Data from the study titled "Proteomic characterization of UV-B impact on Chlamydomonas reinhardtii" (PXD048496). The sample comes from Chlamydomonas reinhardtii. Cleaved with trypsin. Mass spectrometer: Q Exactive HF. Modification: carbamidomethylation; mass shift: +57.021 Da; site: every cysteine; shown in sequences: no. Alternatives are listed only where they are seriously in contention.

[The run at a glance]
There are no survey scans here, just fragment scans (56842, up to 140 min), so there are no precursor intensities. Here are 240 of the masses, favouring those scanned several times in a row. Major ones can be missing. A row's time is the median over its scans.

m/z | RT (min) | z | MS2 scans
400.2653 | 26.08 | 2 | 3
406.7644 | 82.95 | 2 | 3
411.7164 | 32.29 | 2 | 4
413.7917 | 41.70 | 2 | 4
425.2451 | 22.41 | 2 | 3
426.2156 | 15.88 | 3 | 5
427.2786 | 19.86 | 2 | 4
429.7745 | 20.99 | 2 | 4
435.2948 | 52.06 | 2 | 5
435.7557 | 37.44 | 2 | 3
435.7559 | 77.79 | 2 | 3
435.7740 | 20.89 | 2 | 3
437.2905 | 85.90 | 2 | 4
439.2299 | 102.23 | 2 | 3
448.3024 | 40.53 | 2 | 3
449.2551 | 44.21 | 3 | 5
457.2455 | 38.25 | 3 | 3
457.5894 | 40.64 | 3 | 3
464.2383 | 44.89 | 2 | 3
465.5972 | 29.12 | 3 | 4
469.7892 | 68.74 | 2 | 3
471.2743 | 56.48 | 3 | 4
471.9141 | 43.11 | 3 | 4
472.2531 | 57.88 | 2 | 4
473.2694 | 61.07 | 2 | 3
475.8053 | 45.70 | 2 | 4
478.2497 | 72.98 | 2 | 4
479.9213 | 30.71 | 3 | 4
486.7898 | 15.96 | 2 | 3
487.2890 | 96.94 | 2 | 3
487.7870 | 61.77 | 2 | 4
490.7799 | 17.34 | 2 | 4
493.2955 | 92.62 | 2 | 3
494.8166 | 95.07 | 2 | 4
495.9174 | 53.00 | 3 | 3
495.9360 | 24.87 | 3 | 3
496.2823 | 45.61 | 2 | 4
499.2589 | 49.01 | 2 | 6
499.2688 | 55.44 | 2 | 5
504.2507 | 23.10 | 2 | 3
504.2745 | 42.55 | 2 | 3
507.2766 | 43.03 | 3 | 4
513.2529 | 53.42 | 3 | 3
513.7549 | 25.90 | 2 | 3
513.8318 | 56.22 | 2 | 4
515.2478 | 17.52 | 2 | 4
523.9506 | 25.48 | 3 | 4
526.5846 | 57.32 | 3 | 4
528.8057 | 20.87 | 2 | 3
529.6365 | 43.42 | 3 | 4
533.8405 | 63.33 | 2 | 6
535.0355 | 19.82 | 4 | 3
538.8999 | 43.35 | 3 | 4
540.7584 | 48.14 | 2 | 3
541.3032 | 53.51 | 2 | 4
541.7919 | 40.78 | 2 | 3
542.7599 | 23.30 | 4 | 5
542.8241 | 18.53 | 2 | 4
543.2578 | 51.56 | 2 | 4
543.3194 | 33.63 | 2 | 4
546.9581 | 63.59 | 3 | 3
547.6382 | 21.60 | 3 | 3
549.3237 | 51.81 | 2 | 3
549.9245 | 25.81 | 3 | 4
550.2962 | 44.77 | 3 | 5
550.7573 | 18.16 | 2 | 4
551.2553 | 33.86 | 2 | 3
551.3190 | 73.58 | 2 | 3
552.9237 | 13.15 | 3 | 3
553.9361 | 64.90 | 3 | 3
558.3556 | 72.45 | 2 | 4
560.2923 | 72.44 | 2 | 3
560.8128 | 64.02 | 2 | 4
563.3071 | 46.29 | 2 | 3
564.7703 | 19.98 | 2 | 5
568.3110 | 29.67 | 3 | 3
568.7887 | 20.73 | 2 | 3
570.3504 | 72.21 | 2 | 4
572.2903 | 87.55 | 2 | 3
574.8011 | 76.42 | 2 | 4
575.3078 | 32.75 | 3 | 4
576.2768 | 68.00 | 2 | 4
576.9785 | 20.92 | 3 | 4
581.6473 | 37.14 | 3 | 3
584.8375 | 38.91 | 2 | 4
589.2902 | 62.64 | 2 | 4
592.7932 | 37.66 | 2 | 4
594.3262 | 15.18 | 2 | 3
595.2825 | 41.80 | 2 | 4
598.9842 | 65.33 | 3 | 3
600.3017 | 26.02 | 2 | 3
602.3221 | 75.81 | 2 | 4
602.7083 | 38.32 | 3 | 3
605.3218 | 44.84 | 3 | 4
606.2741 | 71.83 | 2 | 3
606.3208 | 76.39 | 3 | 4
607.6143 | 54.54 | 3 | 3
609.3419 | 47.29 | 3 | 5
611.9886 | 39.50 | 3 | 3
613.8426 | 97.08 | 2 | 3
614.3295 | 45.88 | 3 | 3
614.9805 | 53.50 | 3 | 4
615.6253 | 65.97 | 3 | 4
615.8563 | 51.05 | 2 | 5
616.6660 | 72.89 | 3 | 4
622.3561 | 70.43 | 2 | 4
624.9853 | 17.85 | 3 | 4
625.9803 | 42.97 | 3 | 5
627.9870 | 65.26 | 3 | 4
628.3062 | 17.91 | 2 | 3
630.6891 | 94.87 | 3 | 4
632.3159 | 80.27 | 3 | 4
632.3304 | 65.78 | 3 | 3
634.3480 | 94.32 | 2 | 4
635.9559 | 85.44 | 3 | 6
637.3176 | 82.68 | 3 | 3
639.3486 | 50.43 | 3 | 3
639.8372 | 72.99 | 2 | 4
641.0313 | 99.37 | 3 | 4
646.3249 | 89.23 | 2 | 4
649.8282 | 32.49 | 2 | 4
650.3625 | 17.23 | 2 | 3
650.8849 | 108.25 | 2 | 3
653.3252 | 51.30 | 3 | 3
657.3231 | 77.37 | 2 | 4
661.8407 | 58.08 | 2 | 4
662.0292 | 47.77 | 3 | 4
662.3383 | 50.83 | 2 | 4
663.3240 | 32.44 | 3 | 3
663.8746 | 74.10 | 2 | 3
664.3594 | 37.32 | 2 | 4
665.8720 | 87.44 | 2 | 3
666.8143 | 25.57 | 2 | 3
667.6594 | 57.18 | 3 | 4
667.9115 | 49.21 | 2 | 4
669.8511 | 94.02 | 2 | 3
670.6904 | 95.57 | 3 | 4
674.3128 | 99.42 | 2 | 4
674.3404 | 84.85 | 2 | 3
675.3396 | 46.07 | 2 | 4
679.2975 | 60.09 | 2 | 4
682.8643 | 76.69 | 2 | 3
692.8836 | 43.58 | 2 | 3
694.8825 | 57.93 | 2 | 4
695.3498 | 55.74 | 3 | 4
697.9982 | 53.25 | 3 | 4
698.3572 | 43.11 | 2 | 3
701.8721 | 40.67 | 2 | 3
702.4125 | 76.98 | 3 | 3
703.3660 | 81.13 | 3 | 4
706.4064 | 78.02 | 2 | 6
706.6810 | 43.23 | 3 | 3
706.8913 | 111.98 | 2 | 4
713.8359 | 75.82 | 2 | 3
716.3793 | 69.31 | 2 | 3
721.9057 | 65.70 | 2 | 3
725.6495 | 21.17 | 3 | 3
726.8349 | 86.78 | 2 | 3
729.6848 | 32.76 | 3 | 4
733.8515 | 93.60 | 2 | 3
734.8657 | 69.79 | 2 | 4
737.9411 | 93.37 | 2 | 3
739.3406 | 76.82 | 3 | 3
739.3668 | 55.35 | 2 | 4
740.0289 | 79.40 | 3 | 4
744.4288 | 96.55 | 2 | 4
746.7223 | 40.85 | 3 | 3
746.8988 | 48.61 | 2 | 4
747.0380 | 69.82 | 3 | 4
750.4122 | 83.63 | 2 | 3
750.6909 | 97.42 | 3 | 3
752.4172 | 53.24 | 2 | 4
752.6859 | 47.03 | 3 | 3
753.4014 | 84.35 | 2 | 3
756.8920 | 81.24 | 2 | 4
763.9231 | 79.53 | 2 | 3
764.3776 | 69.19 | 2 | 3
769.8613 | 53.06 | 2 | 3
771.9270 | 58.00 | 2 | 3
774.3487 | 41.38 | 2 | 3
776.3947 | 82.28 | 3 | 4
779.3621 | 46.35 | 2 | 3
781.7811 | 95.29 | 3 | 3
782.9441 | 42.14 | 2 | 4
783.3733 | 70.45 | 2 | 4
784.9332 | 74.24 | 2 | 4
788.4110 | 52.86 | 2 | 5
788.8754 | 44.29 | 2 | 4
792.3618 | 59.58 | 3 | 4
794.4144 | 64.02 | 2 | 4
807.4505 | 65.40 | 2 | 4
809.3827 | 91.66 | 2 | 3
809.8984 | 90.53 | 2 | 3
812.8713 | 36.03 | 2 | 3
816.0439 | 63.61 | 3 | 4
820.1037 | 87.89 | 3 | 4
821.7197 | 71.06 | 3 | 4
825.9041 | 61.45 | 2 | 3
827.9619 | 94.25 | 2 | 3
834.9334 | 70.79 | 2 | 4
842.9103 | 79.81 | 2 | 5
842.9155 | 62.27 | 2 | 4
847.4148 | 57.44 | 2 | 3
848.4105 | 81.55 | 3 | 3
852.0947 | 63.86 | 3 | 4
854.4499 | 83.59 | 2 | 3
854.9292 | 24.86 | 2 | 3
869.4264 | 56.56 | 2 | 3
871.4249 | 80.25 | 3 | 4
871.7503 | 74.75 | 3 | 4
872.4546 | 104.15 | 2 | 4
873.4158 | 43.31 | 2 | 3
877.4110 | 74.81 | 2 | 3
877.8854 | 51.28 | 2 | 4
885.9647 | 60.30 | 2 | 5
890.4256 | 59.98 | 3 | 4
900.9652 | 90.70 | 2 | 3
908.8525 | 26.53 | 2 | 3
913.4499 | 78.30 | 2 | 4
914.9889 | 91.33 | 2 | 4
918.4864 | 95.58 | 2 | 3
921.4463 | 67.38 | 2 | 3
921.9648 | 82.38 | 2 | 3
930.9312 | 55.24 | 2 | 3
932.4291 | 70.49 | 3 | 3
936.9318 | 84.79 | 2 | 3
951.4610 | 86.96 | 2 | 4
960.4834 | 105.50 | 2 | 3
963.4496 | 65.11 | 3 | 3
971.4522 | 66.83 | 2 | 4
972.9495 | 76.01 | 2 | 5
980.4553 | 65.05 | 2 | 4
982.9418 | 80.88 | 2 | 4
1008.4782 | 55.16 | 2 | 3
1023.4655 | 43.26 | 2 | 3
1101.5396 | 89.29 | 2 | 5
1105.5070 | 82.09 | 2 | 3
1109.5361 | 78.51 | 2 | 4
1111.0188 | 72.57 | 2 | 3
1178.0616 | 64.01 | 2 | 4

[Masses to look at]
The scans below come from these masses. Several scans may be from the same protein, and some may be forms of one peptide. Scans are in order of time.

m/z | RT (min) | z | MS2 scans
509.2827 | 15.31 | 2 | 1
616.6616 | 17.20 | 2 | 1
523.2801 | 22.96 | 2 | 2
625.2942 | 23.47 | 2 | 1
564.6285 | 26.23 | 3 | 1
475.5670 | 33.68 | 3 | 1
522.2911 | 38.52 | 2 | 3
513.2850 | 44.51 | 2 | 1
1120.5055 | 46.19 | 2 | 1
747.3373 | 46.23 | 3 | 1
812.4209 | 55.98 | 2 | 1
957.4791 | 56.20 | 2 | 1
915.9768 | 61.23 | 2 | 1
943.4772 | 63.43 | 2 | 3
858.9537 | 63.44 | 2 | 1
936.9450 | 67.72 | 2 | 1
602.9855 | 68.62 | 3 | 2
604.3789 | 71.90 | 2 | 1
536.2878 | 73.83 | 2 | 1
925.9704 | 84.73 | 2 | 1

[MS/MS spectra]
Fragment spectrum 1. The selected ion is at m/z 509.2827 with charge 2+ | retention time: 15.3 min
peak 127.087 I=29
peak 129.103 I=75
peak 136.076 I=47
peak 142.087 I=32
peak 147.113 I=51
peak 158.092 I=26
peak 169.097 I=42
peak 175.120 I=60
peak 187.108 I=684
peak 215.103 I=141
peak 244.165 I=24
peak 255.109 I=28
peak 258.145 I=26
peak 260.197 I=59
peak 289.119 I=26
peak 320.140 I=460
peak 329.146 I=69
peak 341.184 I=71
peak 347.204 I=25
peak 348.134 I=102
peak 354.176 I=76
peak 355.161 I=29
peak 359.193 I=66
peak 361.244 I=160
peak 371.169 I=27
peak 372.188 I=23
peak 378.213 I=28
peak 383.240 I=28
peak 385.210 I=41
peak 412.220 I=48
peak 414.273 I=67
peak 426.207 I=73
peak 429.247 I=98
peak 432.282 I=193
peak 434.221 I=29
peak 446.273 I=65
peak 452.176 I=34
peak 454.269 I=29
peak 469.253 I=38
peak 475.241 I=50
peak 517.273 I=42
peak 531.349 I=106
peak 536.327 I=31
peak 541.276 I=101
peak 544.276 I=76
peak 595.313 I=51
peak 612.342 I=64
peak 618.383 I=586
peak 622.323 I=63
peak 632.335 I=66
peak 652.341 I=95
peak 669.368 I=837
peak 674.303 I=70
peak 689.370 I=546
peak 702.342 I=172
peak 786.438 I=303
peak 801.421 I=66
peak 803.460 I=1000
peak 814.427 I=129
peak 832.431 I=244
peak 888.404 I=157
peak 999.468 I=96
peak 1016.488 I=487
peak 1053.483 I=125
Ion assignments:
147.113  y1
260.197  y2
361.244  y3
432.282  y4
531.349  y5
618.383  y6
803.460  y8
215.103  b2
329.146  b3
129.103  y1-H2O
414.273  y4-H2O
786.438  y8-NH3
187.108  a2
258.145  internal ASV
359.193  internal SVAT
372.188  internal VNAS
Proposed peptides:
1) DVNASVATIK [99%]

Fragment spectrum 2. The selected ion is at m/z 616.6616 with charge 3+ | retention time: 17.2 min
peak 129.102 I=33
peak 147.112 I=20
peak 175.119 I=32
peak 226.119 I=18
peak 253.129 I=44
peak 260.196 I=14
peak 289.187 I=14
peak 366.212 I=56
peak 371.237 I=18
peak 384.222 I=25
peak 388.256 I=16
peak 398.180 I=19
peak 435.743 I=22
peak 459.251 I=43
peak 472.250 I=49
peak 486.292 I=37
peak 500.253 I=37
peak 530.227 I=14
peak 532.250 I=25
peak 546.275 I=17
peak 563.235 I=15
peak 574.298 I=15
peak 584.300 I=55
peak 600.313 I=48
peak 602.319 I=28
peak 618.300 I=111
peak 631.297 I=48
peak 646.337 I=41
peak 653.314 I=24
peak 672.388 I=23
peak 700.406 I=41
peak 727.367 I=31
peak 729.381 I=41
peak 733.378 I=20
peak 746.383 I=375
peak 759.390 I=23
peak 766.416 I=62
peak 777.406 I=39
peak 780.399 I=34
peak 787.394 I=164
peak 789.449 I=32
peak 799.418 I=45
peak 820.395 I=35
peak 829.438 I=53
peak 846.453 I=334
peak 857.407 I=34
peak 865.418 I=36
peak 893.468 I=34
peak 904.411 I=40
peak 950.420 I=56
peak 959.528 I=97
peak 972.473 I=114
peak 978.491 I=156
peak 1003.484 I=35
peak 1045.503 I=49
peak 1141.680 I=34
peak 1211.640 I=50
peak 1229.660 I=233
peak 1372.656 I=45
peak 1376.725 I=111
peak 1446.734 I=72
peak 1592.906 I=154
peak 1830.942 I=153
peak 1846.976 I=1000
Ion assignments:
175.119  y1
780.399  y6
978.491  y8
1376.725  y11
746.383  y12^2+
472.250  b4
435.743  b7^2+
1446.734  b12
600.313  y5-NH3
Proposed peptides:
1) RSLDIERPTYTNLNR [99%]

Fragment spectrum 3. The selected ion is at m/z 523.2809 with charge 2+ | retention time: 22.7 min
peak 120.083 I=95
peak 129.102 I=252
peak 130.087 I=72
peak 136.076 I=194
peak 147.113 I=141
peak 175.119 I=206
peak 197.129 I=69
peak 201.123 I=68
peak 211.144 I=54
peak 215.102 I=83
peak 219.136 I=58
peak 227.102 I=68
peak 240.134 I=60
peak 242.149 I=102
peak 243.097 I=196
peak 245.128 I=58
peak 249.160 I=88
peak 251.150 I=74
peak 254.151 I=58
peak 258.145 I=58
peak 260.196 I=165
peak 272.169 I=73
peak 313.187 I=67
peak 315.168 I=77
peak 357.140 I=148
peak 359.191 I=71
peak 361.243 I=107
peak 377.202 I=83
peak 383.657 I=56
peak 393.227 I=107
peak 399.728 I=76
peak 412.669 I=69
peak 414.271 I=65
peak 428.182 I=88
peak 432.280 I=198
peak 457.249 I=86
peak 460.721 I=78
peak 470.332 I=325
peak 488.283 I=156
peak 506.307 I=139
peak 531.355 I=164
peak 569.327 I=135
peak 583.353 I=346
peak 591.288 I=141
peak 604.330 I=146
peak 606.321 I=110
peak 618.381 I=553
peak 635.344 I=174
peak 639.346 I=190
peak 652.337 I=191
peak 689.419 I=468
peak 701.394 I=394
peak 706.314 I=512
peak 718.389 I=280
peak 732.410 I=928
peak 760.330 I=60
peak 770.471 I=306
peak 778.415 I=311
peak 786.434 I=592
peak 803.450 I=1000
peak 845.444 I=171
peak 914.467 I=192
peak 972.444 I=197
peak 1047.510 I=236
Compared with scan 1, the neutral mass is about 28.00 Da heavier. Recurring here: that scan's y1, y2, y3, y4, y5 and y6. Moved by the same mass: that scan's b2 to 243.097, b3 to 357.140.
Ion assignments:
147.113  y1
260.196  y2
361.243  y3
432.280  y4
531.355  y5
618.381  y6
689.419  y7
243.097  b2
357.140  b3
428.182  b4
129.102  y1-H2O
130.087  y1-NH3
414.271  y4-H2O
786.434  y8-NH3
393.227  y8-H2O^2+
215.102  a2
240.134  internal ASV-H2O
258.145  internal ASV
359.191  internal SVAT
Proposed peptides:
1) (+27.99)-DVNASVATIK [85%]
2) none of these [15%]

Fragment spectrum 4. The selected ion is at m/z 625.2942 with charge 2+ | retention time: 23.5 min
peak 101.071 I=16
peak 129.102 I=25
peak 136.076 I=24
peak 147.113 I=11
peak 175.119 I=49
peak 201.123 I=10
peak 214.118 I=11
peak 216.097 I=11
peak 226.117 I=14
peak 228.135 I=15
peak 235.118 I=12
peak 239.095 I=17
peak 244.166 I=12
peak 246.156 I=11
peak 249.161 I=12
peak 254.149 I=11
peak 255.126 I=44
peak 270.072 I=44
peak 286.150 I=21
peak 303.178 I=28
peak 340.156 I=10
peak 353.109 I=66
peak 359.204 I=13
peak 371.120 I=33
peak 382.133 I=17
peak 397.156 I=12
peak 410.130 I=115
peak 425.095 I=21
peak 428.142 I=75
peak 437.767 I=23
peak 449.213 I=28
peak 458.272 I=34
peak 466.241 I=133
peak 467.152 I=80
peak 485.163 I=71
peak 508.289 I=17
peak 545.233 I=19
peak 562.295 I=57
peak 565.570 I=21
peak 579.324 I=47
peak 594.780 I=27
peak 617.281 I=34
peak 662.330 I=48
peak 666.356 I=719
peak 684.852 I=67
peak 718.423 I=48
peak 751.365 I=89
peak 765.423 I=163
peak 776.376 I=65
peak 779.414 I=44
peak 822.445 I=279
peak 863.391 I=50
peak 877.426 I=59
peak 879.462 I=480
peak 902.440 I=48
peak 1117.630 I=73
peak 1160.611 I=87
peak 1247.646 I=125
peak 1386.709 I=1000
Ion assignments:
175.119  y1
246.156  y2
303.178  y3
466.241  y4
579.324  y5
666.356  y6
765.423  y7
822.445  y8
879.462  y9
270.072  b3
371.120  b4
428.142  b5
485.163  b6
286.150  y3-NH3
449.213  y4-NH3
562.295  y5-NH3
353.109  b4-H2O
410.130  b5-H2O
467.152  b6-H2O
201.123  internal SI
214.118  internal GGV
216.097  internal GTG
136.076  immonium Y
Proposed peptides:
1) DN(-17.03)GTGGVSIYGAR [70%]
2) none of these [30%]

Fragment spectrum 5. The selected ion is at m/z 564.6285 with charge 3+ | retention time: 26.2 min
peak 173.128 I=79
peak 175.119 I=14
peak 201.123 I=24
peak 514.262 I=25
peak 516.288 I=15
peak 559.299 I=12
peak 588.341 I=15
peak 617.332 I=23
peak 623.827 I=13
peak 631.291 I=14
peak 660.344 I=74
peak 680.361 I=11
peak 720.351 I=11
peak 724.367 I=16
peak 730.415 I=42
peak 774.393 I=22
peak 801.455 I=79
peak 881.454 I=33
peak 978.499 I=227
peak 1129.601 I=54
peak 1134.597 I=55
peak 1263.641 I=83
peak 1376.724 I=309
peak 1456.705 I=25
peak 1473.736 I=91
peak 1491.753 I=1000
Against scan 2, the neutral mass is about 156.10 Da lighter. The peaks in common include that scan's y1, y8 and y11.
Ion assignments:
175.119  y1
516.288  y4
617.332  y5
881.454  y7
978.499  y8
1134.597  y9
1263.641  y10
1376.724  y11
1491.753  y12
201.123  b2
1473.736  y12-H2O
173.128  a2
514.262  internal DIER
Proposed peptides:
1) SLDIERPTYTNLNR [99%]

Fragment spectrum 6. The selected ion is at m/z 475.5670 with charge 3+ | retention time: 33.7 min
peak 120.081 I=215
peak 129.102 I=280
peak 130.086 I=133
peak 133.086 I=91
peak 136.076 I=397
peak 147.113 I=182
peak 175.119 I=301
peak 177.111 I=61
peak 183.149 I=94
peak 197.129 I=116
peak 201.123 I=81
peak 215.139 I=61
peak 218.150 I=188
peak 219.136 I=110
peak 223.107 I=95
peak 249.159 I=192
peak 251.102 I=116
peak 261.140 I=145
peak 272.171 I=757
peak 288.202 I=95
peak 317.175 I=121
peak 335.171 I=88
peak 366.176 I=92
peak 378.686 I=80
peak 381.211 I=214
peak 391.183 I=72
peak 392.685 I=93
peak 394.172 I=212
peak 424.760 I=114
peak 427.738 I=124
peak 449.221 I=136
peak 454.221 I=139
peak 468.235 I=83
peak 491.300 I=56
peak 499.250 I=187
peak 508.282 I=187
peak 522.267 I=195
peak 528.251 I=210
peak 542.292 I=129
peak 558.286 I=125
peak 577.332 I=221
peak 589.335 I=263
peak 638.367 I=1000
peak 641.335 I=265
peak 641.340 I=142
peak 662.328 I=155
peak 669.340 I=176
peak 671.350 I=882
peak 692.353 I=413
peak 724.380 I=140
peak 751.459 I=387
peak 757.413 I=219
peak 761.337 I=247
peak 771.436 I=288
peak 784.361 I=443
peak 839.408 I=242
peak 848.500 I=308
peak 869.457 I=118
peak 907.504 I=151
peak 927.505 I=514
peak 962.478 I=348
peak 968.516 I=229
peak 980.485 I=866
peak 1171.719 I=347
Ion assignments:
147.113  y1
218.150  y2
381.211  y3
528.251  y4
641.335  y5
378.686  y6^2+
394.172  b3
522.267  b4
669.340  b5
335.171  b5^2+
784.361  b6
392.685  b6^2+
449.221  b7^2+
129.102  y1-H2O
130.086  y1-NH3
201.123  y2-NH3
577.332  y5-CH4SO
980.485  b8-CH4SO
366.176  a3
641.340  a5
120.081  immonium F
136.076  immonium Y
Proposed peptides:
1) (+27.99)-LDHKFDLM(+15.99)YAK [90%]

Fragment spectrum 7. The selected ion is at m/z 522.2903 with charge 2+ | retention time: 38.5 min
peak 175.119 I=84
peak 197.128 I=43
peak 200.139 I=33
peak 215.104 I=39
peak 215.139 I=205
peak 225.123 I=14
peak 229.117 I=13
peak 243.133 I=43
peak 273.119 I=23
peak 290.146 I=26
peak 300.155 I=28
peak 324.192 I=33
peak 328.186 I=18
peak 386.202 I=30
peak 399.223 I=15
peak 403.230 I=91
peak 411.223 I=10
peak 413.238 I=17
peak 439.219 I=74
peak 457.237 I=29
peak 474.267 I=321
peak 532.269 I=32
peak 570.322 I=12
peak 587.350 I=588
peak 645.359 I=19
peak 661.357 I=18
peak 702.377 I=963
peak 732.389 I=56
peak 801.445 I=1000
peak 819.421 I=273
Ion assignments:
175.119  y1
290.146  y2
403.230  y3
474.267  y4
587.350  y5
702.377  y6
801.445  y7
243.133  b2
273.119  y2-NH3
386.202  y3-NH3
225.123  b2-H2O
324.192  b3-H2O
439.219  b4-H2O
215.139  a2
215.104  internal VD
229.117  internal DL
300.155  internal DLA
328.186  internal IVD
399.223  internal VDLA
413.238  internal DLAL
Proposed peptides:
1) EIVDLALDR [99%]

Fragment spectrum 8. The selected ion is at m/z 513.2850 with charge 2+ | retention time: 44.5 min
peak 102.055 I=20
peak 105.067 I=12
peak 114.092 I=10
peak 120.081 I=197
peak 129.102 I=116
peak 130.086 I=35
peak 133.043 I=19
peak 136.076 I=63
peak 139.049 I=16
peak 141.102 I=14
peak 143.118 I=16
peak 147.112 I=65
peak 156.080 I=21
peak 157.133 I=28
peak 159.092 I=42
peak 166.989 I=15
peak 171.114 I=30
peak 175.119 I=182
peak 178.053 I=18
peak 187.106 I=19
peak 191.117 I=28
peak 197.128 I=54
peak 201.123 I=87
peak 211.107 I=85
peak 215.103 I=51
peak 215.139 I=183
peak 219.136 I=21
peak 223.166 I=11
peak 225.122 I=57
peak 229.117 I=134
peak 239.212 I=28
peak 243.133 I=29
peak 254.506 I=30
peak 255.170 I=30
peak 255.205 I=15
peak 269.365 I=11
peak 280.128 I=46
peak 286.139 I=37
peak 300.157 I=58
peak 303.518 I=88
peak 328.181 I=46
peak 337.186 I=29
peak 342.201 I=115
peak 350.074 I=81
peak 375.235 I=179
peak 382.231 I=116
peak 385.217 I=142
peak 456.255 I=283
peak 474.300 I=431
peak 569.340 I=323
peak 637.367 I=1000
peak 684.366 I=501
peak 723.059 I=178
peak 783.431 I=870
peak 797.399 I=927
Compared with scan 7, the neutral mass is about 18.01 Da lighter. Shared peaks include that scan's b2 and y1. Shifted by that mass: that scan's y3 to 385.217, y4 to 456.255, y5 to 569.340, y6 to 684.366, y7 to 783.431.
Ion assignments:
175.119  y1
385.217  y3
456.255  y4
569.340  y5
684.366  y6
783.431  y7
243.133  b2
342.201  b3
225.122  b2-H2O
102.055  a1
215.139  a2
300.157  internal DLA
Proposed peptides:
1) EIVDLALD(-18.01)R [90%]

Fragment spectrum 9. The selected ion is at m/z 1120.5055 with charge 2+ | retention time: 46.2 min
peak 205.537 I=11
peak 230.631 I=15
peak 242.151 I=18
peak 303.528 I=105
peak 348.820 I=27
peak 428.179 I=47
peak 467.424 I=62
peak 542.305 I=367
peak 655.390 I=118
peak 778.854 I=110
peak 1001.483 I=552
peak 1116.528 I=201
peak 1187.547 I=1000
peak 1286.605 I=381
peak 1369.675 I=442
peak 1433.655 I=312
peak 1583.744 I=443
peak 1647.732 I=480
Ion assignments:
542.305  y6
655.390  y7
1001.483  y10
1116.528  y11
1187.547  y12
1286.605  y13
1433.655  y14
1647.732  y16
1583.744  y16-CH4SO
428.179  b5-H2O
Proposed peptides:
1) SGETAFDVM(+15.99)VADCGELPAGAAR [90%]

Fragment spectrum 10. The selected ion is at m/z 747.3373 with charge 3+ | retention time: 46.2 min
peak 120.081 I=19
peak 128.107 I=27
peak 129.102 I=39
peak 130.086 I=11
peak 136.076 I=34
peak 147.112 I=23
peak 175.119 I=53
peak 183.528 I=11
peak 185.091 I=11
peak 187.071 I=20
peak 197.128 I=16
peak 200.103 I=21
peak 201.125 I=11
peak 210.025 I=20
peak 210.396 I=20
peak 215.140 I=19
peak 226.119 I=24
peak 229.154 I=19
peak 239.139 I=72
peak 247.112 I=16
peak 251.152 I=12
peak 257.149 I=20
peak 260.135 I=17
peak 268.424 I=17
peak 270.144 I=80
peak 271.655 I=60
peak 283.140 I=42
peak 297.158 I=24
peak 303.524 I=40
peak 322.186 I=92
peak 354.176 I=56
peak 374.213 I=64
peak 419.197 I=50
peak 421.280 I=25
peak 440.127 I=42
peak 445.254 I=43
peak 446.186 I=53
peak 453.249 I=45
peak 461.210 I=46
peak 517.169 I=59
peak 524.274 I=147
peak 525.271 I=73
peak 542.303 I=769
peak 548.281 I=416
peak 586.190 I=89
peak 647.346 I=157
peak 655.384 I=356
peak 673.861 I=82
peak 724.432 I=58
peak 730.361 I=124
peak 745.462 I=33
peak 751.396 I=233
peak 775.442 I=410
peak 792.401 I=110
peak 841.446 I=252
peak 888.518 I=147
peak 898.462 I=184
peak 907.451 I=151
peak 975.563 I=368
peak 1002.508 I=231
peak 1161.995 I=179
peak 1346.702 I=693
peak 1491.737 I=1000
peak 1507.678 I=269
Ion assignments:
175.119  y1
374.213  y4
445.254  y5
542.303  y6
271.655  y6^2+
655.384  y7
841.446  y9
446.186  b5
525.271  y6-NH3
200.103  internal AGA
226.119  internal PAG
120.081  immonium F
Proposed peptides:
1) SGETAFDVM(+15.99)VADCGELPAGAAR [90%]

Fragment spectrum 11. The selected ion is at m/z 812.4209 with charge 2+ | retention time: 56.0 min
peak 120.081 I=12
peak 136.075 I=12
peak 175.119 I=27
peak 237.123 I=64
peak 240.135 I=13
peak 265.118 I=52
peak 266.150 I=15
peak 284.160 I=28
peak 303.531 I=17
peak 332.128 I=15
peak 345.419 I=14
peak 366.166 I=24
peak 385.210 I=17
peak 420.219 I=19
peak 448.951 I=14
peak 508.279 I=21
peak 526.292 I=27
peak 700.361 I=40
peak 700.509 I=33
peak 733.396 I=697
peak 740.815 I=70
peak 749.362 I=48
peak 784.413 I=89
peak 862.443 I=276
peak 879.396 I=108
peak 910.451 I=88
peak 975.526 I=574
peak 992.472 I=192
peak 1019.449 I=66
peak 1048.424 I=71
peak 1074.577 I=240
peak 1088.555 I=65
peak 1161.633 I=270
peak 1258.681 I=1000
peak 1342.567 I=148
Ion assignments:
175.119  y1
733.396  y7
862.443  y8
975.526  y9
1161.633  y11
1258.681  y12
265.118  b2
366.166  b3
237.123  a2
266.150  internal PSV-H2O
284.160  internal PSV
385.210  internal TPSV
120.081  immonium F
136.075  immonium Y
Proposed peptides:
1) TYTPSVIEPSFGIGR [99%]

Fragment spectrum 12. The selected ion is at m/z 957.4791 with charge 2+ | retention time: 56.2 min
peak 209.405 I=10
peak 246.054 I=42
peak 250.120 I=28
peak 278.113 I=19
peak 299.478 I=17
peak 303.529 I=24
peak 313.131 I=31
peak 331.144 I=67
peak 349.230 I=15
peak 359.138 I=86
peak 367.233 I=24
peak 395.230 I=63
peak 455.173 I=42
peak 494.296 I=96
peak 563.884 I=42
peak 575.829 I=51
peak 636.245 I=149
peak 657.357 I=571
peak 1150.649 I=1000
Ion assignments:
657.357  y7
1150.649  y12
575.829  y12^2+
246.054  b2
359.138  b3
636.245  b5
455.173  b4-H2O
331.144  a3
250.120  internal NY-CO
278.113  internal NY
395.230  internal PPTV
494.296  internal PPTVV
Proposed peptides:
1) (+27.99)-CGINYQPPTVVPGGDLAK [40%]
2) none of these [60%]

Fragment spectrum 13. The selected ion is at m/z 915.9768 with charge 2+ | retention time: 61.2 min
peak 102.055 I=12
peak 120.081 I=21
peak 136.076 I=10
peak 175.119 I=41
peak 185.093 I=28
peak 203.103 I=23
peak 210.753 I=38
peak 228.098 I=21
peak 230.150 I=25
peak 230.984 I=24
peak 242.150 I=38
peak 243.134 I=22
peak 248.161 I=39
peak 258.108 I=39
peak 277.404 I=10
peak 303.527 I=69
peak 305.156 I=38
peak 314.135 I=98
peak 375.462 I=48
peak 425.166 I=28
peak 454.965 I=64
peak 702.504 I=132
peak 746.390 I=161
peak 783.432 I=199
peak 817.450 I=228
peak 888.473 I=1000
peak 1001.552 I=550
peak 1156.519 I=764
Ion assignments:
248.161  y2
746.390  y7
817.450  y8
888.473  y9
1001.552  y10
203.103  b2
230.150  y2-H2O
185.093  b2-H2O
314.135  b3-H2O
242.150  internal QI
243.134  internal EL
258.108  internal EQ
102.055  immonium E
Proposed peptides:
1) TTELEQQIAAAQEAVTK [90%]

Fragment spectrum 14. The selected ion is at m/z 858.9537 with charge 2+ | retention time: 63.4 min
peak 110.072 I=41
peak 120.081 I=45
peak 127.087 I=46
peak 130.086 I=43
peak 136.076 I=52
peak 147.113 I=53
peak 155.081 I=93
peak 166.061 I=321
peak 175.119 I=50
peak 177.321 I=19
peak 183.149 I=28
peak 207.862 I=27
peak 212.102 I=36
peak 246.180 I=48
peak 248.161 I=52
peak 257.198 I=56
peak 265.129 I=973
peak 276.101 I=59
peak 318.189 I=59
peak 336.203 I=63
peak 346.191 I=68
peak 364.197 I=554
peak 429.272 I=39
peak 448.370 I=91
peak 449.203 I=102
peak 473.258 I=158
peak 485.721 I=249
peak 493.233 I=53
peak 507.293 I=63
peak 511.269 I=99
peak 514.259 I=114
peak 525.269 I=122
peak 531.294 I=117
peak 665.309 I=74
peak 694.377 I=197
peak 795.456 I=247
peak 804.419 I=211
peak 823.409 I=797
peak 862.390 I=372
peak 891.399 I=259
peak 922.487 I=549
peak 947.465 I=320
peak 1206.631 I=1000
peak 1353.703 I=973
Ion assignments:
147.113  y1
246.180  y2
694.377  y6
922.487  y8
1206.631  y11
1353.703  y12
166.061  b1
265.129  b2
364.197  b3
511.269  b4
130.086  y1-NH3
346.191  b3-H2O
336.203  a3
449.203  internal VEGY
110.072  immonium H
120.081  immonium F
136.076  immonium Y
Proposed peptides:
1) (+27.99)-HVVFGQVVEGYEVVK [90%]

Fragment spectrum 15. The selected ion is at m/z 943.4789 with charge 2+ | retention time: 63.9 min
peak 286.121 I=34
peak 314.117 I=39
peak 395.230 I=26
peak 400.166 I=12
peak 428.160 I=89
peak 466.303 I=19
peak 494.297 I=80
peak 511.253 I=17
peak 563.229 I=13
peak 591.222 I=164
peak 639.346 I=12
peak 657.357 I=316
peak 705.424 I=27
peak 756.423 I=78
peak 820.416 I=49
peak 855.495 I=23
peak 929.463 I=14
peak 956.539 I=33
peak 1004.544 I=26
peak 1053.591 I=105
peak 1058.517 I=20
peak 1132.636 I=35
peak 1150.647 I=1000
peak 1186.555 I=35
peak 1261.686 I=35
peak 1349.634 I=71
Ion assignments:
657.357  y7
756.423  y8
855.495  y9
956.539  y10
1053.591  y11
1150.647  y12
639.346  y7-H2O
1132.636  y12-H2O
1261.686  y13-NH3
428.160  b4-NH3
591.222  b5-NH3
395.230  internal PPTV
494.297  internal PPTVV
511.253  internal PGGDLA
Proposed peptides:
1) CGINYQPPTVVPGGDLAK [90%]

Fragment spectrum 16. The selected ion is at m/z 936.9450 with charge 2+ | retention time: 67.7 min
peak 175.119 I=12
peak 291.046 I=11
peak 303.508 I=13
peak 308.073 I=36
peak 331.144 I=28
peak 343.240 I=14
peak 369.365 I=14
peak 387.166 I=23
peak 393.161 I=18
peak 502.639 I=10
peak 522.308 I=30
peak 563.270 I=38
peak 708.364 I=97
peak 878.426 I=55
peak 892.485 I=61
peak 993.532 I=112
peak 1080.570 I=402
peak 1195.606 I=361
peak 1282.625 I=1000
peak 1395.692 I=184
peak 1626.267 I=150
Ion assignments:
175.119  y1
522.308  y4
708.364  y6
892.485  y8
993.532  y9
1080.570  y10
1195.606  y11
1282.625  y12
1395.692  y13
331.144  b3
308.073  internal CM(+15.99)
Proposed peptides:
1) AVCM(+15.99)ISN(+0.98)STAIGEIFSR [99%]

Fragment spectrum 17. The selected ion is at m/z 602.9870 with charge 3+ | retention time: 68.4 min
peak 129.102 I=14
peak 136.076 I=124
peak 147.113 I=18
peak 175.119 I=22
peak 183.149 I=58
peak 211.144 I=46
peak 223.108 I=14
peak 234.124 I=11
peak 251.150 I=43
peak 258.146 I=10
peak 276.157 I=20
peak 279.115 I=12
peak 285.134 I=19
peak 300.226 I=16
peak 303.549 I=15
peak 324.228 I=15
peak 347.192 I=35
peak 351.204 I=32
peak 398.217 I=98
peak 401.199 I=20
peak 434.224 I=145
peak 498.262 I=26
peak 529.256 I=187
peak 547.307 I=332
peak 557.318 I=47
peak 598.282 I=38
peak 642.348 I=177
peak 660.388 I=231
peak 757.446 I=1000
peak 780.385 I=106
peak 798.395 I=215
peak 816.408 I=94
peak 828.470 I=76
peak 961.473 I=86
Ion assignments:
147.113  y1
276.157  y2
347.192  y3
434.224  y4
547.307  y5
660.388  y6
757.446  y7
828.470  y8
251.150  b2
398.217  b3
529.256  b4
642.348  b5
816.408  b7
129.102  y1-H2O
258.146  y2-H2O
798.395  b7-H2O
183.149  internal PI-CO
211.144  internal PI
279.115  internal FM
285.134  internal HF
324.228  internal PII
401.199  internal ISAE
136.076  immonium Y
Proposed peptides:
1) IHFMLSSYAPIISAEK [99%]

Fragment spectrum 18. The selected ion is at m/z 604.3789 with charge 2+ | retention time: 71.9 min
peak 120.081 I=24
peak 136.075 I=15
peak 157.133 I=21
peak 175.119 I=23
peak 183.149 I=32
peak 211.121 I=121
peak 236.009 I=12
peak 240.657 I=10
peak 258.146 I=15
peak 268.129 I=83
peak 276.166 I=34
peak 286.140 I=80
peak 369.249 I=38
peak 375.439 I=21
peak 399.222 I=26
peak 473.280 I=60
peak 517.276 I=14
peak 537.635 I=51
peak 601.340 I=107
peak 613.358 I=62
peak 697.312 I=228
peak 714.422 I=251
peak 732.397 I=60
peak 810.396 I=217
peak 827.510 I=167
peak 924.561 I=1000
Ion assignments:
175.119  y1
473.280  y4
601.340  y5
714.422  y6
827.510  y7
924.561  y8
157.133  a2
Proposed peptides:
1) ALVPLLQQLGR [99%]

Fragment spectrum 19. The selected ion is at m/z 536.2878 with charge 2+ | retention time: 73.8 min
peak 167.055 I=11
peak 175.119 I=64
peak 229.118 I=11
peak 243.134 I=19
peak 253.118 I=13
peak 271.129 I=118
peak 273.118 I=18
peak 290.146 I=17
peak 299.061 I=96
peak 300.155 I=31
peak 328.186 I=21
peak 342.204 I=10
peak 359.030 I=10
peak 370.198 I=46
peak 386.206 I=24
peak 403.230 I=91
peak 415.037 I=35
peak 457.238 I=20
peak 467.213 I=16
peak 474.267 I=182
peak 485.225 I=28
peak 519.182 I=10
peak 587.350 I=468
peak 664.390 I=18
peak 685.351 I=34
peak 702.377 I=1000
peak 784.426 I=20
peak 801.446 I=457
Relative to scan 7, this peptide measures about 27.99 Da heavier. The peaks in common include scan 7's y1, y2, y3, y4, y5, y6 and y7. Shifted by that mass: scan 7's b2 to 271.129.
Ion assignments:
175.119  y1
290.146  y2
403.230  y3
474.267  y4
587.350  y5
702.377  y6
801.446  y7
271.129  b2
370.198  b3
485.225  b4
273.118  y2-NH3
386.206  y3-NH3
457.238  y4-NH3
685.351  y6-NH3
784.426  y7-NH3
253.118  b2-H2O
467.213  b4-H2O
243.134  a2
342.204  a3
229.118  internal DL
300.155  internal DLA
328.186  internal IVD
Proposed peptides:
1) (+27.99)-EIVDLALDR [85%]
2) none of these [15%]

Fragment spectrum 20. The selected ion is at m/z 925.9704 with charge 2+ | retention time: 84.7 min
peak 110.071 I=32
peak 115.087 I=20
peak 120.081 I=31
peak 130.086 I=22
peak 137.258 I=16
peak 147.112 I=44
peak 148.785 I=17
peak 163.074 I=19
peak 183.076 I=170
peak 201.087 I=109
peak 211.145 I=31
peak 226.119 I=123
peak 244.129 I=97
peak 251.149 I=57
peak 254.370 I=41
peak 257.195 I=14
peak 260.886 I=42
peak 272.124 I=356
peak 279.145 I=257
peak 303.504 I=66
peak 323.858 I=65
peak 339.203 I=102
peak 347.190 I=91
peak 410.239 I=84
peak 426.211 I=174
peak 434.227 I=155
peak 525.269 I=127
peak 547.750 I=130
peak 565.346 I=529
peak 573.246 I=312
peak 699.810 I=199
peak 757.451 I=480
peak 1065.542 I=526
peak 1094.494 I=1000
Ion assignments:
147.112  y1
347.190  y3
434.227  y4
279.145  b2
426.211  b3
573.246  b4
1094.494  b9
547.750  b9^2+
130.086  y1-NH3
251.149  a2
183.076  internal AE-H2O
201.087  internal AE
211.145  internal PI
110.071  immonium H
120.081  immonium F
Proposed peptides:
1) (+27.99)-IHFM(+15.99)LSSYAPIISAEK [40%]
2) none of these [60%]

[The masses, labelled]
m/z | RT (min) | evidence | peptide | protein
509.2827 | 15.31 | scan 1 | DVNASVATIK | TUBA1 (or a close relative)
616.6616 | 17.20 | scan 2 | RSLDIERPTYTNLNR | TUBA1 (or a close relative)
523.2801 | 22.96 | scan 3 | (+27.99)-DVNASVATIK | TUBA1 (or a close relative)
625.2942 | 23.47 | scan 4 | DN(-17.03)GTGGVSIYGAR (uncertain) | Peptidyl-prolyl cis-trans isomerase (A8HUU9), if the peptide is right
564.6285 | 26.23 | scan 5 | SLDIERPTYTNLNR | TUBA1 (or a close relative)
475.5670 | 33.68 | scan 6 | (+27.99)-LDHKFDLM(+15.99)YAK | TUBA1 (or a close relative)
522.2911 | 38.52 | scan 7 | EIVDLALDR | TUBA1 (or a close relative)
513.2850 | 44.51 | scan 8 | EIVDLALD(-18.01)R | TUBA1 (or a close relative)
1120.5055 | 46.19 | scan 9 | SGETAFDVM(+15.99)VADCGELPAGAAR | Peptidyl-prolyl cis-trans isomerase (A8HUU9)
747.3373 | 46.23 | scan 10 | SGETAFDVM(+15.99)VADCGELPAGAAR | Peptidyl-prolyl cis-trans isomerase (A8HUU9)
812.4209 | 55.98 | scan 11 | TYTPSVIEPSFGIGR | Glycine--tRNA ligase (A0A2K3DRT1)
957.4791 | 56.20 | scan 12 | (+27.99)-CGINYQPPTVVPGGDLAK (only a guess) | TUBA1, if the peptide is right
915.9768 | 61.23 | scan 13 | TTELEQQIAAAQEAVTK | Glycine--tRNA ligase (A0A2K3DRT1)
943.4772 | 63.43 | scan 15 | CGINYQPPTVVPGGDLAK | TUBA1
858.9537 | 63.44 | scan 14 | (+27.99)-HVVFGQVVEGYEVVK | Peptidyl-prolyl cis-trans isomerase (A8HUU9)
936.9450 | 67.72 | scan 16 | AVCM(+15.99)ISN(+0.98)STAIGEIFSR | TUBA1 (or a close relative)
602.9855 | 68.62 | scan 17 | IHFMLSSYAPIISAEK | TUBA1 (or a close relative)
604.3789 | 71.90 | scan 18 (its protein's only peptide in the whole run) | ALVPLLQQLGR | Ubiquitin receptor RAD23 (A0A2K3DGX6) (rests on one peptide)
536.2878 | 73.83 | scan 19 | (+27.99)-EIVDLALDR | TUBA1 (or a close relative)
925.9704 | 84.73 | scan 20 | (+27.99)-IHFM(+15.99)LSSYAPIISAEK (only a guess) | TUBA1 (or a close relative), if the peptide is right

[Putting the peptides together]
- Scans 1, 2, 3, 5, 6, 7, 8, 15, 16, 17 and 19: 8 peptides of Tubulin alpha-1 chain (TUBA1, P09204). These scans cover residues 113-121, 215-229, 265-280, 327-336, 353-370 and 374-401 of its 451 residues. 7 of the peptides could also come from a close relative. Scans 12 and 20 may belong here too.
- Scans 9, 10 and 14: 2 peptides of Peptidyl-prolyl cis-trans isomerase (CHLRE_13g588100v5, A8HUU9). These scans cover residues 160-174 and 183-204 of its 280 residues. Scan 4 may belong here too.
- Scans 11 and 13: 2 peptides of Glycine--tRNA ligase (CHLRE_05g233800v5, A0A2K3DRT1). These scans cover residues 2-18 and 529-543 of its 692 residues.